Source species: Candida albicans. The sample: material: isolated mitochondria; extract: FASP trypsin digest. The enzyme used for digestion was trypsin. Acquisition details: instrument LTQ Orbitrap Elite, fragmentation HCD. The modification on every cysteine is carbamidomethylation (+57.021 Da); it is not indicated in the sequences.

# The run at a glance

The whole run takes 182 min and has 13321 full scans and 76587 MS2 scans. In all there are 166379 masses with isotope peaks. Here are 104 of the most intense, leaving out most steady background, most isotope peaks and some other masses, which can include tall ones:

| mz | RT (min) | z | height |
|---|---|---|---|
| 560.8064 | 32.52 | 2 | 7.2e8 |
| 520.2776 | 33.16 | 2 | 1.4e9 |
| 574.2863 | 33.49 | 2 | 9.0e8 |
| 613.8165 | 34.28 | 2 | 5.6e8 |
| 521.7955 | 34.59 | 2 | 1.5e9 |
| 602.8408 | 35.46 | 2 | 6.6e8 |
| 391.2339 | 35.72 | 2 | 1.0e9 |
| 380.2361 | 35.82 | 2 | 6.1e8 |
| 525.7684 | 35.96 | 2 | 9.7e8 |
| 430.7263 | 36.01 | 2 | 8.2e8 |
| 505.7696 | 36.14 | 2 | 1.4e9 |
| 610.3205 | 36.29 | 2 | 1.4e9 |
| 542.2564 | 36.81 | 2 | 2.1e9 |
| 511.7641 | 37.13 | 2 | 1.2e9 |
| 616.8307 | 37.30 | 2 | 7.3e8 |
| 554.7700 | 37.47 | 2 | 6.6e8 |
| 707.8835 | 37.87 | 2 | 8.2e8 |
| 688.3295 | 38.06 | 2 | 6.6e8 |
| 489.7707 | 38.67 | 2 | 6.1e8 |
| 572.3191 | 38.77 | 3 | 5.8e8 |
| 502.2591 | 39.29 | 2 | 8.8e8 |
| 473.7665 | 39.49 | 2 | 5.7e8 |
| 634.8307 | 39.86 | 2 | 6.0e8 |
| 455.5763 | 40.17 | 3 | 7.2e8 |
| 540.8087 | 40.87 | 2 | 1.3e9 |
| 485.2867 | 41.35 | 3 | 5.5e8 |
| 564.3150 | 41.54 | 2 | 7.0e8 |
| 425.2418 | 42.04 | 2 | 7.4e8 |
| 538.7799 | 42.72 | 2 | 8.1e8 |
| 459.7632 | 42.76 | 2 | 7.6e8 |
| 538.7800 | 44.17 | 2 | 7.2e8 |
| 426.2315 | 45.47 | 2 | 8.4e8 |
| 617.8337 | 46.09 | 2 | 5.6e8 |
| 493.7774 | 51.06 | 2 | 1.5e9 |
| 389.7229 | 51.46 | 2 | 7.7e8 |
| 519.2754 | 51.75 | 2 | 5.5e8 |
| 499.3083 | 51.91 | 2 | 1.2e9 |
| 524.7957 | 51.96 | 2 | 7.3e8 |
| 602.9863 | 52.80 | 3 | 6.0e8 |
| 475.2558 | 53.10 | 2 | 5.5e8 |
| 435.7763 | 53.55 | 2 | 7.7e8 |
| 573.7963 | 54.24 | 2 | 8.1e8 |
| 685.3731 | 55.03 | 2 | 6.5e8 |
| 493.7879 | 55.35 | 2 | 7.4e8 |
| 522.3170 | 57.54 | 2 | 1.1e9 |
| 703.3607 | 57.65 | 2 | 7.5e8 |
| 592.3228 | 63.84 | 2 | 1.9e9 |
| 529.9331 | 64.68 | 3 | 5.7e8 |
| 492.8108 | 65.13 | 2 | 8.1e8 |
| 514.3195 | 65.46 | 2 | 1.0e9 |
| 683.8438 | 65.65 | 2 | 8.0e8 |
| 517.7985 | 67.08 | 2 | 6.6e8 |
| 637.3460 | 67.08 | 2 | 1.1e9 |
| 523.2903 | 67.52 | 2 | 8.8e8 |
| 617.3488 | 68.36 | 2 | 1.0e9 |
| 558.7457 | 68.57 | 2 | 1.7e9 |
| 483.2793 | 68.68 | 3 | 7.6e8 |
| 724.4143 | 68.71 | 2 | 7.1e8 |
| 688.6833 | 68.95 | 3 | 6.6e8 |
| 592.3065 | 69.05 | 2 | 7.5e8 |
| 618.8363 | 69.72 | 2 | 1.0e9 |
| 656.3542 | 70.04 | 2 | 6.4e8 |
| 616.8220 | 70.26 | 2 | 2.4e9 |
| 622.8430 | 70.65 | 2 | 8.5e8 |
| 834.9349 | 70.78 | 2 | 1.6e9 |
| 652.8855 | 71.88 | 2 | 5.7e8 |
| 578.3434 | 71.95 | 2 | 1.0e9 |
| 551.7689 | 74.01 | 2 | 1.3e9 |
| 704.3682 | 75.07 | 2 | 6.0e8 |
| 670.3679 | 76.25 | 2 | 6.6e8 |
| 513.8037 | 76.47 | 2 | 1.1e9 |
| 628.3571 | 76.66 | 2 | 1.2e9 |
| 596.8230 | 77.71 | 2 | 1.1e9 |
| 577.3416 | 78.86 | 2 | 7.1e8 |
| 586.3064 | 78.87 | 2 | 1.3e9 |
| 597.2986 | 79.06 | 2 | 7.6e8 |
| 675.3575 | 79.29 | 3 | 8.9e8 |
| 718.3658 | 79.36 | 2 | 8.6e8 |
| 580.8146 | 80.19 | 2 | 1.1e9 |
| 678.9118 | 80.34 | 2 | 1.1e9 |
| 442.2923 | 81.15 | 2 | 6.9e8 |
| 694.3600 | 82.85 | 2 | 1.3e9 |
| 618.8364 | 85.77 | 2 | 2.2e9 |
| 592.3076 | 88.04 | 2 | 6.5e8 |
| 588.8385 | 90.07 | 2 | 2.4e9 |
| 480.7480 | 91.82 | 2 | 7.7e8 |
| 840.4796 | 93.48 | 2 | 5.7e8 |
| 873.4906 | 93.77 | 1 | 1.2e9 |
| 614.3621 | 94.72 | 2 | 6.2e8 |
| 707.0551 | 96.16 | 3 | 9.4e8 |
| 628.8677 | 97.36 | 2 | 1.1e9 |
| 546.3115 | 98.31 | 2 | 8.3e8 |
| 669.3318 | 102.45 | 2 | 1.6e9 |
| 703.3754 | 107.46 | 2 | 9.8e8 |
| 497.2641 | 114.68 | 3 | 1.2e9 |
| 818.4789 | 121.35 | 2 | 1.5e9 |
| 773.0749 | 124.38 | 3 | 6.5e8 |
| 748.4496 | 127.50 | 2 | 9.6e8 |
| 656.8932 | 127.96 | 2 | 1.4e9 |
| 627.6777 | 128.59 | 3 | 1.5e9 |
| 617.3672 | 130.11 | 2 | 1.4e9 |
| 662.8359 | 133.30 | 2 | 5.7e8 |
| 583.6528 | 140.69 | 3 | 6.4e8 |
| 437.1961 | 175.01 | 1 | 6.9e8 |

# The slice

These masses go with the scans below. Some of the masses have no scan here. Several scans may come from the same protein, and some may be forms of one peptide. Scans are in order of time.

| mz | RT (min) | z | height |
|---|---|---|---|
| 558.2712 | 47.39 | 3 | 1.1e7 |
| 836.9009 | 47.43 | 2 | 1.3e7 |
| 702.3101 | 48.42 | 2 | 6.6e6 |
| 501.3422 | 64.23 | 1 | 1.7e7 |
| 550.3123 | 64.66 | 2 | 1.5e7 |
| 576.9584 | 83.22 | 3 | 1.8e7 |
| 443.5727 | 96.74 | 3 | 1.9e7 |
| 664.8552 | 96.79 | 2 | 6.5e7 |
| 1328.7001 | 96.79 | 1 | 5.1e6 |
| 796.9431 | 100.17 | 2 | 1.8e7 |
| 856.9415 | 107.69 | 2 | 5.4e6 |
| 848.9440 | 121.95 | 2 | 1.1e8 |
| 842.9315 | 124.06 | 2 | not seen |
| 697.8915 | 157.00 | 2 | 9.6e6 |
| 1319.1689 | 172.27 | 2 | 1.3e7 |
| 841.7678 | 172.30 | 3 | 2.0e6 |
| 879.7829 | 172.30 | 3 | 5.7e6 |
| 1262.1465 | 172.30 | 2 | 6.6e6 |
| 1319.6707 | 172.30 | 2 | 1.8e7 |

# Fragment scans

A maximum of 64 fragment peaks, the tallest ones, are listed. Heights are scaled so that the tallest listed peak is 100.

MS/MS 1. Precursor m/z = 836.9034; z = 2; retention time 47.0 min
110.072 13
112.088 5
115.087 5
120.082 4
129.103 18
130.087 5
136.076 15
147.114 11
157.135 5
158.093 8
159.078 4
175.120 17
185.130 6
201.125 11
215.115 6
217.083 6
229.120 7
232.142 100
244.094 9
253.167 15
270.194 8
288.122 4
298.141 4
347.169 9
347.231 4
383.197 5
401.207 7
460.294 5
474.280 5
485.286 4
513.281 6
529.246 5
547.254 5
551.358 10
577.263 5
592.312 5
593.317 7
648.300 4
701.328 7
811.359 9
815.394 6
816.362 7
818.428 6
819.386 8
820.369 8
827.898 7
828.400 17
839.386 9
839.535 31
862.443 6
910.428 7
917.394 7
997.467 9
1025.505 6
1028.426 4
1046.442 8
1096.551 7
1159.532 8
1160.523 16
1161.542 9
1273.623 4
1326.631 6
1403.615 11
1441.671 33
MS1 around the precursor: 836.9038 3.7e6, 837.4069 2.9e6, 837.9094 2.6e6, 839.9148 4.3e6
Fragment assignments: y1 at 175.120; y2 at 232.142; y3 at 347.169; y5 at 577.263; y6 at 648.300; y7 at 811.359; y8 at 910.428; y9 at 997.467; y10 at 1160.523; y12 at 1403.615; b2 at 270.194; b4 at 513.281; b7 at 862.443; b8 at 1025.505; b9 at 1096.551; b11 at 1326.631; b12 at 1441.671; y1-NH3 at 158.093; y2-NH3 at 215.115; b2-NH3 at 253.167; a4 at 485.286; precursor-H2O++ at 827.898; precursor-NH3++ at 828.400; internal-NE at 244.094; immonium R-NH3 at 112.088; immonium Y at 136.076
Best hit: LRNEYSVYATEDGR
Estimated confidence: firm, 99%
Other candidates: -
Source protein: Aspartate transaminase (AAT1, A0A1D8PHC9)

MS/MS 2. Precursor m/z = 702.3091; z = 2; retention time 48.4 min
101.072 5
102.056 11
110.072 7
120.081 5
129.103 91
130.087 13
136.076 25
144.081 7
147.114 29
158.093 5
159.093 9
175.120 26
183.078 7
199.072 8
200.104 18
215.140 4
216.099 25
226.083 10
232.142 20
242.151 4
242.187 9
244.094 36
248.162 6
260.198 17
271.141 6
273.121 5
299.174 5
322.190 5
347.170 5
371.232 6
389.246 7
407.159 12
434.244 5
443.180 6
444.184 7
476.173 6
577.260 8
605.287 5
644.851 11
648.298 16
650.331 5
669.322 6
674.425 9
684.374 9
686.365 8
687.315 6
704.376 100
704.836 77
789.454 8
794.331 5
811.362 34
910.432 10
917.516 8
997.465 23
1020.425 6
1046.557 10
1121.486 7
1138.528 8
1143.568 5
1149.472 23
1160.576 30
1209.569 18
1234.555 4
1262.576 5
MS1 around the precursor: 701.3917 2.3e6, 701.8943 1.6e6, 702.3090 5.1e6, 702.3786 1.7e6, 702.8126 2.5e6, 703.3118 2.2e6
Compared with scan 1, the neutral mass is about 269.19 Da lighter. The peaks in common include that scan's y1, y2, y3, y5, y6, y7, y8 and y9. Moved by the same mass: that scan's b4 to 244.094 (b2 here).
Fragment assignments: y1 at 175.120; y2 at 232.142; y3 at 347.170; y5 at 577.260; y6 at 648.298; y7 at 811.362; y8 at 910.432; y9 at 997.465; b2 at 244.094; b3 at 407.159; y1-NH3 at 158.093; y7-NH3 at 794.331; b2-H2O at 226.083; a2 at 216.099; immonium E at 102.056; immonium Y at 136.076
Best hit: NEYSVYATEDGR
Estimated confidence: firm, 99%
Other candidates: -
Source protein: Aspartate transaminase (AAT1, A0A1D8PHC9)

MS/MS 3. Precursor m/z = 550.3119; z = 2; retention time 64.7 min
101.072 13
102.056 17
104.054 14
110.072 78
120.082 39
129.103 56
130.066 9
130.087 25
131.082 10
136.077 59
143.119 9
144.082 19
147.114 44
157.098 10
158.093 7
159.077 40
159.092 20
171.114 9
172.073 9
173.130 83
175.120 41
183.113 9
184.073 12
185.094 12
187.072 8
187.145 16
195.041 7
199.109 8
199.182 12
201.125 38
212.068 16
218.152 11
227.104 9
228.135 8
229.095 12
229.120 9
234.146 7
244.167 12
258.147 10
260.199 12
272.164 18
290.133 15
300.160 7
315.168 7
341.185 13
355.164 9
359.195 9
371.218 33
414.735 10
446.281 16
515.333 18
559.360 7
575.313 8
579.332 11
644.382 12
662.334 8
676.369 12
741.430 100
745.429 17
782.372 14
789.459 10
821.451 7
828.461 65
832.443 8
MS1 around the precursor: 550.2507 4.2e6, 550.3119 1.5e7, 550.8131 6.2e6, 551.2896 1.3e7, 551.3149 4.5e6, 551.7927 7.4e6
Fragment assignments: y1 at 175.120; y4 at 515.333; y5 at 644.382; y6 at 741.430; y6++ at 371.218; y7 at 828.461; y7++ at 414.735; b2 at 159.077; b3 at 272.164; b4 at 359.195; y1-NH3 at 158.093; b4-H2O at 341.185; a2 at 131.082; a3 at 244.167; internal-GLS at 258.147; internal-PEQ at 355.164; immonium Q at 101.072; immonium E at 102.056
Best hit: TGLSPEQVIR
Estimated confidence: firm, 99%
Other candidates: -
Source protein: Aspartate transaminase (AAT1, A0A1D8PHC9)

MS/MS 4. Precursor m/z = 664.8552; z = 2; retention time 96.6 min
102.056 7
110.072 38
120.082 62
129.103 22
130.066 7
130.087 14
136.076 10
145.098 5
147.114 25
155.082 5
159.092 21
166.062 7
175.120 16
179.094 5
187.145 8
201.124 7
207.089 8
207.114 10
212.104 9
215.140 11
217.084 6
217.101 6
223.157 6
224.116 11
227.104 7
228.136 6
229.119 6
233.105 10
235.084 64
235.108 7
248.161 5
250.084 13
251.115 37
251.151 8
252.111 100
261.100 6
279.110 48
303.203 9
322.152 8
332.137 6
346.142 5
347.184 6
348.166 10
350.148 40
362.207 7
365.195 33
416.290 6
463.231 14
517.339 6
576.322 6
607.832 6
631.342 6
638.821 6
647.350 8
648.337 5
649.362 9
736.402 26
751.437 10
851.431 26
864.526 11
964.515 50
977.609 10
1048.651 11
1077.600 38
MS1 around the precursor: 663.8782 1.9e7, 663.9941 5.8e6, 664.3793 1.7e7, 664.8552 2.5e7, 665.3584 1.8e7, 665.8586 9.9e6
Fragment assignments: y1 at 175.120; y6 at 736.402; y7 at 851.431; y8 at 964.515; y9 at 1077.600; y10++ at 607.832; b2 at 252.111; b3 at 365.195; y5-H2O at 647.350; y5-NH3 at 648.337; b2-NH3 at 235.084; b3-H2O at 347.184; b3-NH3 at 348.166; a2 at 224.116; internal-LD-CO at 201.124; internal-HL-CO at 223.157; internal-LD at 229.119; internal-HL at 251.151; immonium E at 102.056; immonium H at 110.072; immonium F at 120.082
Best hit: NHLLDATEIFR
Estimated confidence: firm, 99%
Other candidates: -
Source protein: Cornichon family protein (CAALFM_C307130WA, A0A1D8PKP3)

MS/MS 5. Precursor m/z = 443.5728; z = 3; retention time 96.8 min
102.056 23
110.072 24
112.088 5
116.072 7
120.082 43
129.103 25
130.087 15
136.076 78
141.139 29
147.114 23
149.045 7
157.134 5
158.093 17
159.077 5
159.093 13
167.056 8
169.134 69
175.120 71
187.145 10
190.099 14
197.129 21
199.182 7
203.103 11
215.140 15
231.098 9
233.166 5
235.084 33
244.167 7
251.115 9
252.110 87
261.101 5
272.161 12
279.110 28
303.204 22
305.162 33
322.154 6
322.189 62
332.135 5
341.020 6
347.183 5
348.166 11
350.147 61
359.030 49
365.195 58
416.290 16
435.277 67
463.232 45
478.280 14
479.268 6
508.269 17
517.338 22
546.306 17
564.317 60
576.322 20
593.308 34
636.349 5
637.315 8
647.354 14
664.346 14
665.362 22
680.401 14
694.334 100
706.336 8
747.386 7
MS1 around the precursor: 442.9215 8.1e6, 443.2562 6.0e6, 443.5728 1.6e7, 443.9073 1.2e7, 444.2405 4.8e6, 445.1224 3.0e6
The same neutral mass as scan 4, at another charge and at about the same time. The peaks in common include scan 4's b2, b3 and y1.
Fragment assignments: y1 at 175.120; y2 at 322.189; y3 at 435.277; y4 at 564.317; y5 at 665.362; b2 at 252.110; b3 at 365.195; b4 at 478.280; b5 at 593.308; b6 at 664.346; y1-NH3 at 158.093; y2-NH3 at 305.162; y4-H2O at 546.306; y5-H2O at 647.354; b2-NH3 at 235.084; b3-H2O at 347.183; b3-NH3 at 348.166; b7-H2O at 747.386; a6 at 636.349; internal-TE-CO at 203.103; internal-TE at 231.098; immonium E at 102.056; immonium H at 110.072; immonium R-NH3 at 112.088; immonium F at 120.082
Best hit: NHLLDATEIFR
Estimated confidence: firm, 99%
Other candidates: -
Source protein: Cornichon family protein (CAALFM_C307130WA, A0A1D8PKP3)

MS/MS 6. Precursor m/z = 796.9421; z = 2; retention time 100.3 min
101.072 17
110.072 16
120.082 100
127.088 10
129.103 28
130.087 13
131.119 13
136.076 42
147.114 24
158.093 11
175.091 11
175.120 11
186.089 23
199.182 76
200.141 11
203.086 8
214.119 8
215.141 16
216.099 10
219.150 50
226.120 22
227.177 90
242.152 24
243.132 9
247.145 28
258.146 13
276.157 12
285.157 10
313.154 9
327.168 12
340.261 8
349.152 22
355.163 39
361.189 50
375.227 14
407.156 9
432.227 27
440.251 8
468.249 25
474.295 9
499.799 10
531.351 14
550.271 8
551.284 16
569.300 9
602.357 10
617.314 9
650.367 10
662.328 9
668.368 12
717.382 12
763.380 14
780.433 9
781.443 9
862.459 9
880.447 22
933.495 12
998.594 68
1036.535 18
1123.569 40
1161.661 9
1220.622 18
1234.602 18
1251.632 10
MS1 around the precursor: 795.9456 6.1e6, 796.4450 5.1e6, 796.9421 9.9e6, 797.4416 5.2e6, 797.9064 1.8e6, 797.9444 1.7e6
Fragment assignments: y1 at 147.114; y5 at 531.351; y9 at 998.594; y9++ at 499.799; y10 at 1161.661; b2 at 247.145; b3 at 361.189; b4 at 432.227; y1-H2O at 129.103; y1-NH3 at 130.087; y2-H2O at 200.141; a2 at 219.150; internal-VNA at 285.157; internal-NAY at 349.152; internal-PQE at 355.163; internal-PQEI at 468.249; internal-PQEIT at 569.300; internal-PQEITV at 668.368; immonium Q at 101.072; immonium F at 120.082; immonium Y at 136.076
Best hit: FVNAYPQEITVLAK
Estimated confidence: good, 90%
Other candidates: -
Source protein: RING-type E3 ubiquitin transferase (CAALFM_C400320CA, A0A1D8PL05)
Likely interfering peptide: LLIQSGVYDQVVEK [z=2] - b2 at 227.177; y2 at 276.157; b3 at 340.261; y3 at 375.227; y4 at 474.295; y5 at 602.357; y6 at 717.382; y7 at 880.447; y9 at 1036.535; y10 at 1123.569; y11 at 1251.632

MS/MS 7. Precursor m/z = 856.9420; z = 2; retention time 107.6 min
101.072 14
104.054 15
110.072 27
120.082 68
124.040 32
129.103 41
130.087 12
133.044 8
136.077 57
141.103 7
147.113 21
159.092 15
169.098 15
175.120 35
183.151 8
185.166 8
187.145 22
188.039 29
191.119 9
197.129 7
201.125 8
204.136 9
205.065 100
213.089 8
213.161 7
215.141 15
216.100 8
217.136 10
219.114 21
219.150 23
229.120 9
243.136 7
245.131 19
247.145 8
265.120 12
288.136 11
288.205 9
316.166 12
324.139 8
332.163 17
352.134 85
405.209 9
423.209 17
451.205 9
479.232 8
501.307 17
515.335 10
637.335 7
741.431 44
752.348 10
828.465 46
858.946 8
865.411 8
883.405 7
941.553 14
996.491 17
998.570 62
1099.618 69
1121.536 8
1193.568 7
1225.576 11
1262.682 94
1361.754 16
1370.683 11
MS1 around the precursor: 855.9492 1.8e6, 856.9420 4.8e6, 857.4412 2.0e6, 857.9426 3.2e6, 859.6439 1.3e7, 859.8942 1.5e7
Relative to scan 3, the neutral mass is about 613.26 Da heavier. Shared peaks include that scan's y1, y4, y6 and y7.
Fragment assignments: y1 at 175.120; y2 at 288.205; y4 at 515.335; y6 at 741.431; y7 at 828.465; y8 at 941.553; y9 at 998.570; y10 at 1099.618; y11 at 1262.682; y12 at 1361.754; b2 at 205.065; b3 at 352.134; b4 at 451.205; b3-CH4SO at 288.136; a3 at 324.139; a4 at 423.209; internal-VI-CO at 185.166; internal-LS at 201.125; internal-VI at 213.161; internal-FV-CO at 219.150; internal-FV at 247.145; internal-YT at 265.120; immonium Q at 101.072; immonium M at 104.054; immonium F at 120.082; immonium Y at 136.077
Best hit: GM(ox)FVYTGLSPEQVIR
Estimated confidence: firm, 99%
Other candidates: -
Source protein: Aspartate transaminase (AAT1, A0A1D8PHC9)

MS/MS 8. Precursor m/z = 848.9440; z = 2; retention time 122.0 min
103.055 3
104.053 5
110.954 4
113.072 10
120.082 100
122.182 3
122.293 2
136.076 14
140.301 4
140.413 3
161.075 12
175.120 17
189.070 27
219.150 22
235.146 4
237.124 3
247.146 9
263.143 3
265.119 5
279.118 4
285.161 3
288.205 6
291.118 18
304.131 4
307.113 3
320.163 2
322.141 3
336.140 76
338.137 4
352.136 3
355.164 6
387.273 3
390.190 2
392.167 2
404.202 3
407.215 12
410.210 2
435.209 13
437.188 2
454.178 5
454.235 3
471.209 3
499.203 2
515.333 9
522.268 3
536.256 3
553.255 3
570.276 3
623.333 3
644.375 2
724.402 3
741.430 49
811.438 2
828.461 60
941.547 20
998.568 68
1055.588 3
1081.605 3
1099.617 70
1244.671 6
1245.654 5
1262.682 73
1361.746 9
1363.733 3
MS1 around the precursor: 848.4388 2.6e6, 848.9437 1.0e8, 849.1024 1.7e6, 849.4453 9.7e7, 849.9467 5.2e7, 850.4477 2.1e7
Compared with scan 7, the neutral mass is about 16.00 Da lighter. Recurring here: scan 7's y4, y6, y7, y8, y9, y10, y11 and y12. Shifted by that mass: scan 7's b2 to 189.070, b3 to 336.140, b4 to 435.209.
Fragment assignments: y1 at 175.120; y2 at 288.205; y3 at 387.273; y4 at 515.333; y5 at 644.375; y6 at 741.430; y7 at 828.461; y8 at 941.547; y9 at 998.568; y10 at 1099.617; y11 at 1262.682; y12 at 1361.746; b2 at 189.070; b3 at 336.140; b4 at 435.209; y6-NH3 at 724.402; y7-NH3 at 811.438; y10-H2O at 1081.605; y11-H2O at 1244.671; y11-NH3 at 1245.654; y11-NH3++ at 623.333; a2 at 161.075; a4 at 407.215; internal-FV-CO at 219.150; internal-VY-CO at 235.146; internal-YT-CO at 237.124; internal-FV at 247.146; internal-VY at 263.143; internal-YT at 265.119; internal-MF at 279.118; internal-YTG-H2O at 304.131; internal-YTG at 322.141; internal-PEQ at 355.164; internal-FVY at 410.210; internal-PEQV at 454.235; immonium M at 104.053; immonium F at 120.082; immonium Y at 136.076
Best hit: GMFVYTGLSPEQVIR
Estimated confidence: firm, 99%
Other candidates: -
Source protein: Aspartate transaminase (AAT1, A0A1D8PHC9)

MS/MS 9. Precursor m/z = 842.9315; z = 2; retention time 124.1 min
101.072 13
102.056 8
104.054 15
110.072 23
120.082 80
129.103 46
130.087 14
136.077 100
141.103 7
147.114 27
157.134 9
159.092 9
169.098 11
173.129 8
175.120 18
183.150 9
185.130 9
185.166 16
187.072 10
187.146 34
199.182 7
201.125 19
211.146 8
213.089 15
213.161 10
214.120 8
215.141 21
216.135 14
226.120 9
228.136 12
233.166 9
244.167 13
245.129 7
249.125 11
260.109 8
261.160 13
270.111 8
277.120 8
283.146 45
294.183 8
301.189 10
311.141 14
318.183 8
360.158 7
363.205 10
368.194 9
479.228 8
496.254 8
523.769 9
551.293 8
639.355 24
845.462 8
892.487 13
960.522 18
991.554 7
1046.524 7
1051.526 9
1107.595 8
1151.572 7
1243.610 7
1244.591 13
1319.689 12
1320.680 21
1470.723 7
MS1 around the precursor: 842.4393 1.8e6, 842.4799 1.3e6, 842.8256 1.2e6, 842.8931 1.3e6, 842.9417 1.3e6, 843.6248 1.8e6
Fragment assignments: y1 at 175.120; y4 at 551.293; y7 at 892.487; y8 at 991.554; b2 at 215.141; a2 at 187.146; a3 at 244.167; immonium E at 102.056; immonium Y at 136.077
Best hit: TLGEEYVDLIYVNR picked at isotope +1
Estimated confidence: tentative, 55%
Other candidates: -
Source protein: RING-type E3 ubiquitin transferase (CAALFM_C400320CA, A0A1D8PL05), if the peptide is right

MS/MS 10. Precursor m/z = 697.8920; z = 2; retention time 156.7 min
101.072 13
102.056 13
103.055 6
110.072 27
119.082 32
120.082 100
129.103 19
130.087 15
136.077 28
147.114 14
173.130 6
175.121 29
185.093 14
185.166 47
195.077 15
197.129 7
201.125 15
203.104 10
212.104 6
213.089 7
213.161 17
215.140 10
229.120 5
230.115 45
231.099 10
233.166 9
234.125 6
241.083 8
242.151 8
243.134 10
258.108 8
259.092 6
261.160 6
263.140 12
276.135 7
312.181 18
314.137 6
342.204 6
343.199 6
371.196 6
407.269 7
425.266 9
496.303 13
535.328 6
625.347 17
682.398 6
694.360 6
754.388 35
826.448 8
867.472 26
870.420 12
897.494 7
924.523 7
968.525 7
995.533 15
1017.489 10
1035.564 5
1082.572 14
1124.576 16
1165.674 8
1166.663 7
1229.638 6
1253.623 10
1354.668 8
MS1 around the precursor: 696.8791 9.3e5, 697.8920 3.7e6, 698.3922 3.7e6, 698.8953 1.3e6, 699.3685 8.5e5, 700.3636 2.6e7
Fragment assignments: y1 at 147.114; y3 at 407.269; y4 at 535.328; y5 at 682.398; y7 at 924.523; y9 at 1165.674; b2 at 230.115; b3 at 343.199; y1-H2O at 129.103; y1-NH3 at 130.087; y8-NH3 at 1035.564; b2-H2O at 212.104; b2-NH3 at 213.089; internal-LQE at 371.196; immonium Q at 101.072; immonium E at 102.056; immonium F at 120.082
Best hit: TQLQELFQFLK
Estimated confidence: firm, 99%
Other candidates: -
Source protein: RING-type E3 ubiquitin transferase (CAALFM_C400320CA, A0A1D8PL05)

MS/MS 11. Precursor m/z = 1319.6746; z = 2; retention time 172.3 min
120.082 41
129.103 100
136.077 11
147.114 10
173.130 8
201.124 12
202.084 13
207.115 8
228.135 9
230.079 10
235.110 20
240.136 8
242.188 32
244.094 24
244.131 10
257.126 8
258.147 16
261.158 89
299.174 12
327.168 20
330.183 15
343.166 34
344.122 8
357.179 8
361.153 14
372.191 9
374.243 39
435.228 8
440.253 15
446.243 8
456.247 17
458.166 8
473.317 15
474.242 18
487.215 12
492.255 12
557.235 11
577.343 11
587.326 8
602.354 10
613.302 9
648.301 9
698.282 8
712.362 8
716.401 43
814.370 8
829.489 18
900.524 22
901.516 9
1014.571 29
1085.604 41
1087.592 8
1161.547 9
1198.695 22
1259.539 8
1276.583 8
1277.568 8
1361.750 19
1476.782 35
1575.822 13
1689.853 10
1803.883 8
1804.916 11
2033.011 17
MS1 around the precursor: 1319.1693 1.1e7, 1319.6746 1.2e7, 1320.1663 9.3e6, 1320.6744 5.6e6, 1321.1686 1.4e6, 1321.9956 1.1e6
Fragment assignments: y2 at 261.158; y3 at 374.243; y4 at 473.317; y5 at 602.354; y6 at 716.401; y7 at 829.489; y8 at 900.524; y9 at 1014.571; y10 at 1085.604; y11 at 1198.695; y12 at 1361.750; y13 at 1476.782; y18 at 2033.011; b2 at 235.110; b4 at 435.228; b5 at 492.255; b11 at 1161.547; b12 at 1276.583; y2-NH3 at 244.131; b3-H2O at 330.183; b5-H2O at 474.242; b6-H2O at 587.326; a2 at 207.115; internal-SI-CO at 173.130; internal-SI at 201.124; internal-ND-CO at 202.084; internal-IN at 228.135; internal-ND at 230.079; internal-ISG-H2O at 240.136; internal-IK at 242.188; internal-NE at 244.094; internal-ANA at 257.126; internal-ISG at 258.147; internal-LAN at 299.174; internal-IND at 343.166; internal-NDN at 344.122; internal-INE at 357.179; internal-SGIN at 372.191; internal-INEV at 456.247; internal-NDNN at 458.166; immonium F at 120.082; immonium Y at 136.077
Best hit: FSISGINDNNVDYLANAINEVIKN picked at isotope +1
Estimated confidence: firm, 98%
Other candidates: -
Source protein: Aspartate transaminase (AAT1, A0A1D8PHC9)

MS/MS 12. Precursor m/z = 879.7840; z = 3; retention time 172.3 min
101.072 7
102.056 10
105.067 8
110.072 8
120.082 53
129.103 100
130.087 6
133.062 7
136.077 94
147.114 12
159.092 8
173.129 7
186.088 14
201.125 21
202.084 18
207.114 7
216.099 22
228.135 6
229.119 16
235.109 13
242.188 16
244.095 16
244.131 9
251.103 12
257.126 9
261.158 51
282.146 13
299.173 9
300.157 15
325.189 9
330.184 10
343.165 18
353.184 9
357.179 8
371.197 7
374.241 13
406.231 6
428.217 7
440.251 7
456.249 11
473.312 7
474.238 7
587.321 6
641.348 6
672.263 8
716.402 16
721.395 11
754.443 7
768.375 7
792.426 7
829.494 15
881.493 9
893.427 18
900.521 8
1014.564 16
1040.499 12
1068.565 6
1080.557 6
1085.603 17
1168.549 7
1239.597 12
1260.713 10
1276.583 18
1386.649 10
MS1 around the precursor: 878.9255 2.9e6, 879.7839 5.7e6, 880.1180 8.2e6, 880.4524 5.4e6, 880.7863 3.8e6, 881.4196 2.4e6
Fragment assignments: y1 at 133.062; y2 at 261.158; y3 at 374.241; y4 at 473.312; y6 at 716.402; y8 at 900.521; y9 at 1014.564; y10 at 1085.603; b2 at 235.109; b12 at 1276.583; y2-NH3 at 244.131; b3-H2O at 330.184; b5-H2O at 474.238; b6-H2O at 587.321; a2 at 207.114; internal-SI-CO at 173.129; internal-AN at 186.088; internal-SI at 201.125; internal-NE-CO at 216.099; internal-IN at 228.135; internal-EV at 229.119; internal-IK at 242.188; internal-NE at 244.095; internal-ANA at 257.126; internal-LAN at 299.173; internal-IND at 343.165; internal-INE at 357.179; internal-AINE at 428.217; internal-INEV at 456.249; immonium E at 102.056; immonium F at 120.082; immonium Y at 136.077
Best hit: FSISGINDNNVDYLANAINEVIKN
Estimated confidence: good, 90%
Other candidates: -
Source protein: Aspartate transaminase (AAT1, A0A1D8PHC9)

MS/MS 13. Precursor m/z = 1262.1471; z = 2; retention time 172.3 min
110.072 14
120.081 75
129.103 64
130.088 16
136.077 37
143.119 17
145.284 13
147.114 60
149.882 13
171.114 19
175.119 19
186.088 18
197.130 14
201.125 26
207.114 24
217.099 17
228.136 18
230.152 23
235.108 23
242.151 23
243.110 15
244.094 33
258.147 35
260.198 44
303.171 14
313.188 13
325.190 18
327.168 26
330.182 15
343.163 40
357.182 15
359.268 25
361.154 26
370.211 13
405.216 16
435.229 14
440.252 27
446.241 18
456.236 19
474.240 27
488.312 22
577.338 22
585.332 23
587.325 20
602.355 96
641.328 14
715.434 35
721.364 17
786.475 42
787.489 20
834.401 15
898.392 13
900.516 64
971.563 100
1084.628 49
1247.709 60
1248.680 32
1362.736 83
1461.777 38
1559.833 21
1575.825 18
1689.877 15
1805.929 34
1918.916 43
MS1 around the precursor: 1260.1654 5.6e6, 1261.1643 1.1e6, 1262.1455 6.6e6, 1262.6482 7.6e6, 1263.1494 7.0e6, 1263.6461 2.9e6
Against scan 12, this peptide measures about 114.05 Da lighter. The peaks in common include scan 12's b2. Shifted by that mass: that scan's y3 to 260.198 (y2 here), y4 to 359.268 (y3 here), y6 to 602.355 (y5 here), y8 to 786.475 (y7 here), y9 to 900.516 (y8 here).
Fragment assignments: y1 at 147.114; y2 at 260.198; y3 at 359.268; y4 at 488.312; y5 at 602.355; y6 at 715.434; y7 at 786.475; y8 at 900.516; y9 at 971.563; y10 at 1084.628; y11 at 1247.709; y12 at 1362.736; y13 at 1461.777; y14 at 1575.825; y15 at 1689.877; y17 at 1918.916; b2 at 235.108; b4 at 435.229; b8 at 834.401; y1-H2O at 129.103; y1-NH3 at 130.088; y5-NH3 at 585.332; b2-H2O at 217.099; b3-H2O at 330.182; b5-H2O at 474.240; b6-H2O at 587.325; a2 at 207.114; internal-GI-CO at 143.119; internal-GI at 171.114; internal-AN at 186.088; internal-SI at 201.125; internal-IN at 228.136; internal-NE at 244.094; internal-ISG at 258.147; internal-IND at 343.163; internal-LANA at 370.211; immonium F at 120.081; immonium Y at 136.077
Best hit: FSISGINDNNVDYLANAINEVIK
Estimated confidence: firm, 99%
Other candidates: -
Source protein: Aspartate transaminase (AAT1, A0A1D8PHC9)

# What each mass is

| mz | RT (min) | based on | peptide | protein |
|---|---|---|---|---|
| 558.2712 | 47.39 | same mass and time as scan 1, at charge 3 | LRNEYSVYATEDGR | AAT1 |
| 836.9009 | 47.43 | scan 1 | LRNEYSVYATEDGR | AAT1 |
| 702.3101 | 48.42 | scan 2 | NEYSVYATEDGR | AAT1 |
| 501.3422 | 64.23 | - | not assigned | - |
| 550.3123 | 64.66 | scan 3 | TGLSPEQVIR | AAT1 |
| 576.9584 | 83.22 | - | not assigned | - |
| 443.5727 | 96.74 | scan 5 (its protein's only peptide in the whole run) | NHLLDATEIFR | Cornichon family protein (A0A1D8PKP3) (rests on one peptide) |
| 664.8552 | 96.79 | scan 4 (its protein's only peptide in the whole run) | NHLLDATEIFR | Cornichon family protein (A0A1D8PKP3) (rests on one peptide) |
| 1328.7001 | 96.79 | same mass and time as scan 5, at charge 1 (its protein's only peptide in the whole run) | NHLLDATEIFR | Cornichon family protein (A0A1D8PKP3) (rests on one peptide) |
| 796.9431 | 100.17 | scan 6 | FVNAYPQEITVLAK | RING-type E3 ubiquitin transferase (A0A1D8PL05) |
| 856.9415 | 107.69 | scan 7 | GM(ox)FVYTGLSPEQVIR | AAT1 |
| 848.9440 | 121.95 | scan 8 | GMFVYTGLSPEQVIR | AAT1 |
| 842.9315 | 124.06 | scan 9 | TLGEEYVDLIYVNR picked at isotope +1 (uncertain) | RING-type E3 ubiquitin transferase (A0A1D8PL05), if the peptide is right |
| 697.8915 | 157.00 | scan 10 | TQLQELFQFLK | RING-type E3 ubiquitin transferase (A0A1D8PL05) |
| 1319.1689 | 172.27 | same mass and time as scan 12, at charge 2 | FSISGINDNNVDYLANAINEVIKN | AAT1 |
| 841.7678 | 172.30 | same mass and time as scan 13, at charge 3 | FSISGINDNNVDYLANAINEVIK | AAT1 |
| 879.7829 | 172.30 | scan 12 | FSISGINDNNVDYLANAINEVIKN | AAT1 |
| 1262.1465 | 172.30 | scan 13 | FSISGINDNNVDYLANAINEVIK | AAT1 |
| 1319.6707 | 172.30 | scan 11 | FSISGINDNNVDYLANAINEVIKN picked at isotope +1 | AAT1 |

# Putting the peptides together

- Scans 1, 2, 3, 7, 8, 11, 12 and 13: 6 peptides of Aspartate transaminase (AAT1, A0A1D8PHC9). These scans cover residues 385-437 of its 437 residues.
- Scans 6 and 10: 2 peptides of RING-type E3 ubiquitin transferase (CAALFM_C400320CA, A0A1D8PL05). These scans cover residues 29-39 and 43-56 of its 302 residues. Scan 9 may belong here too.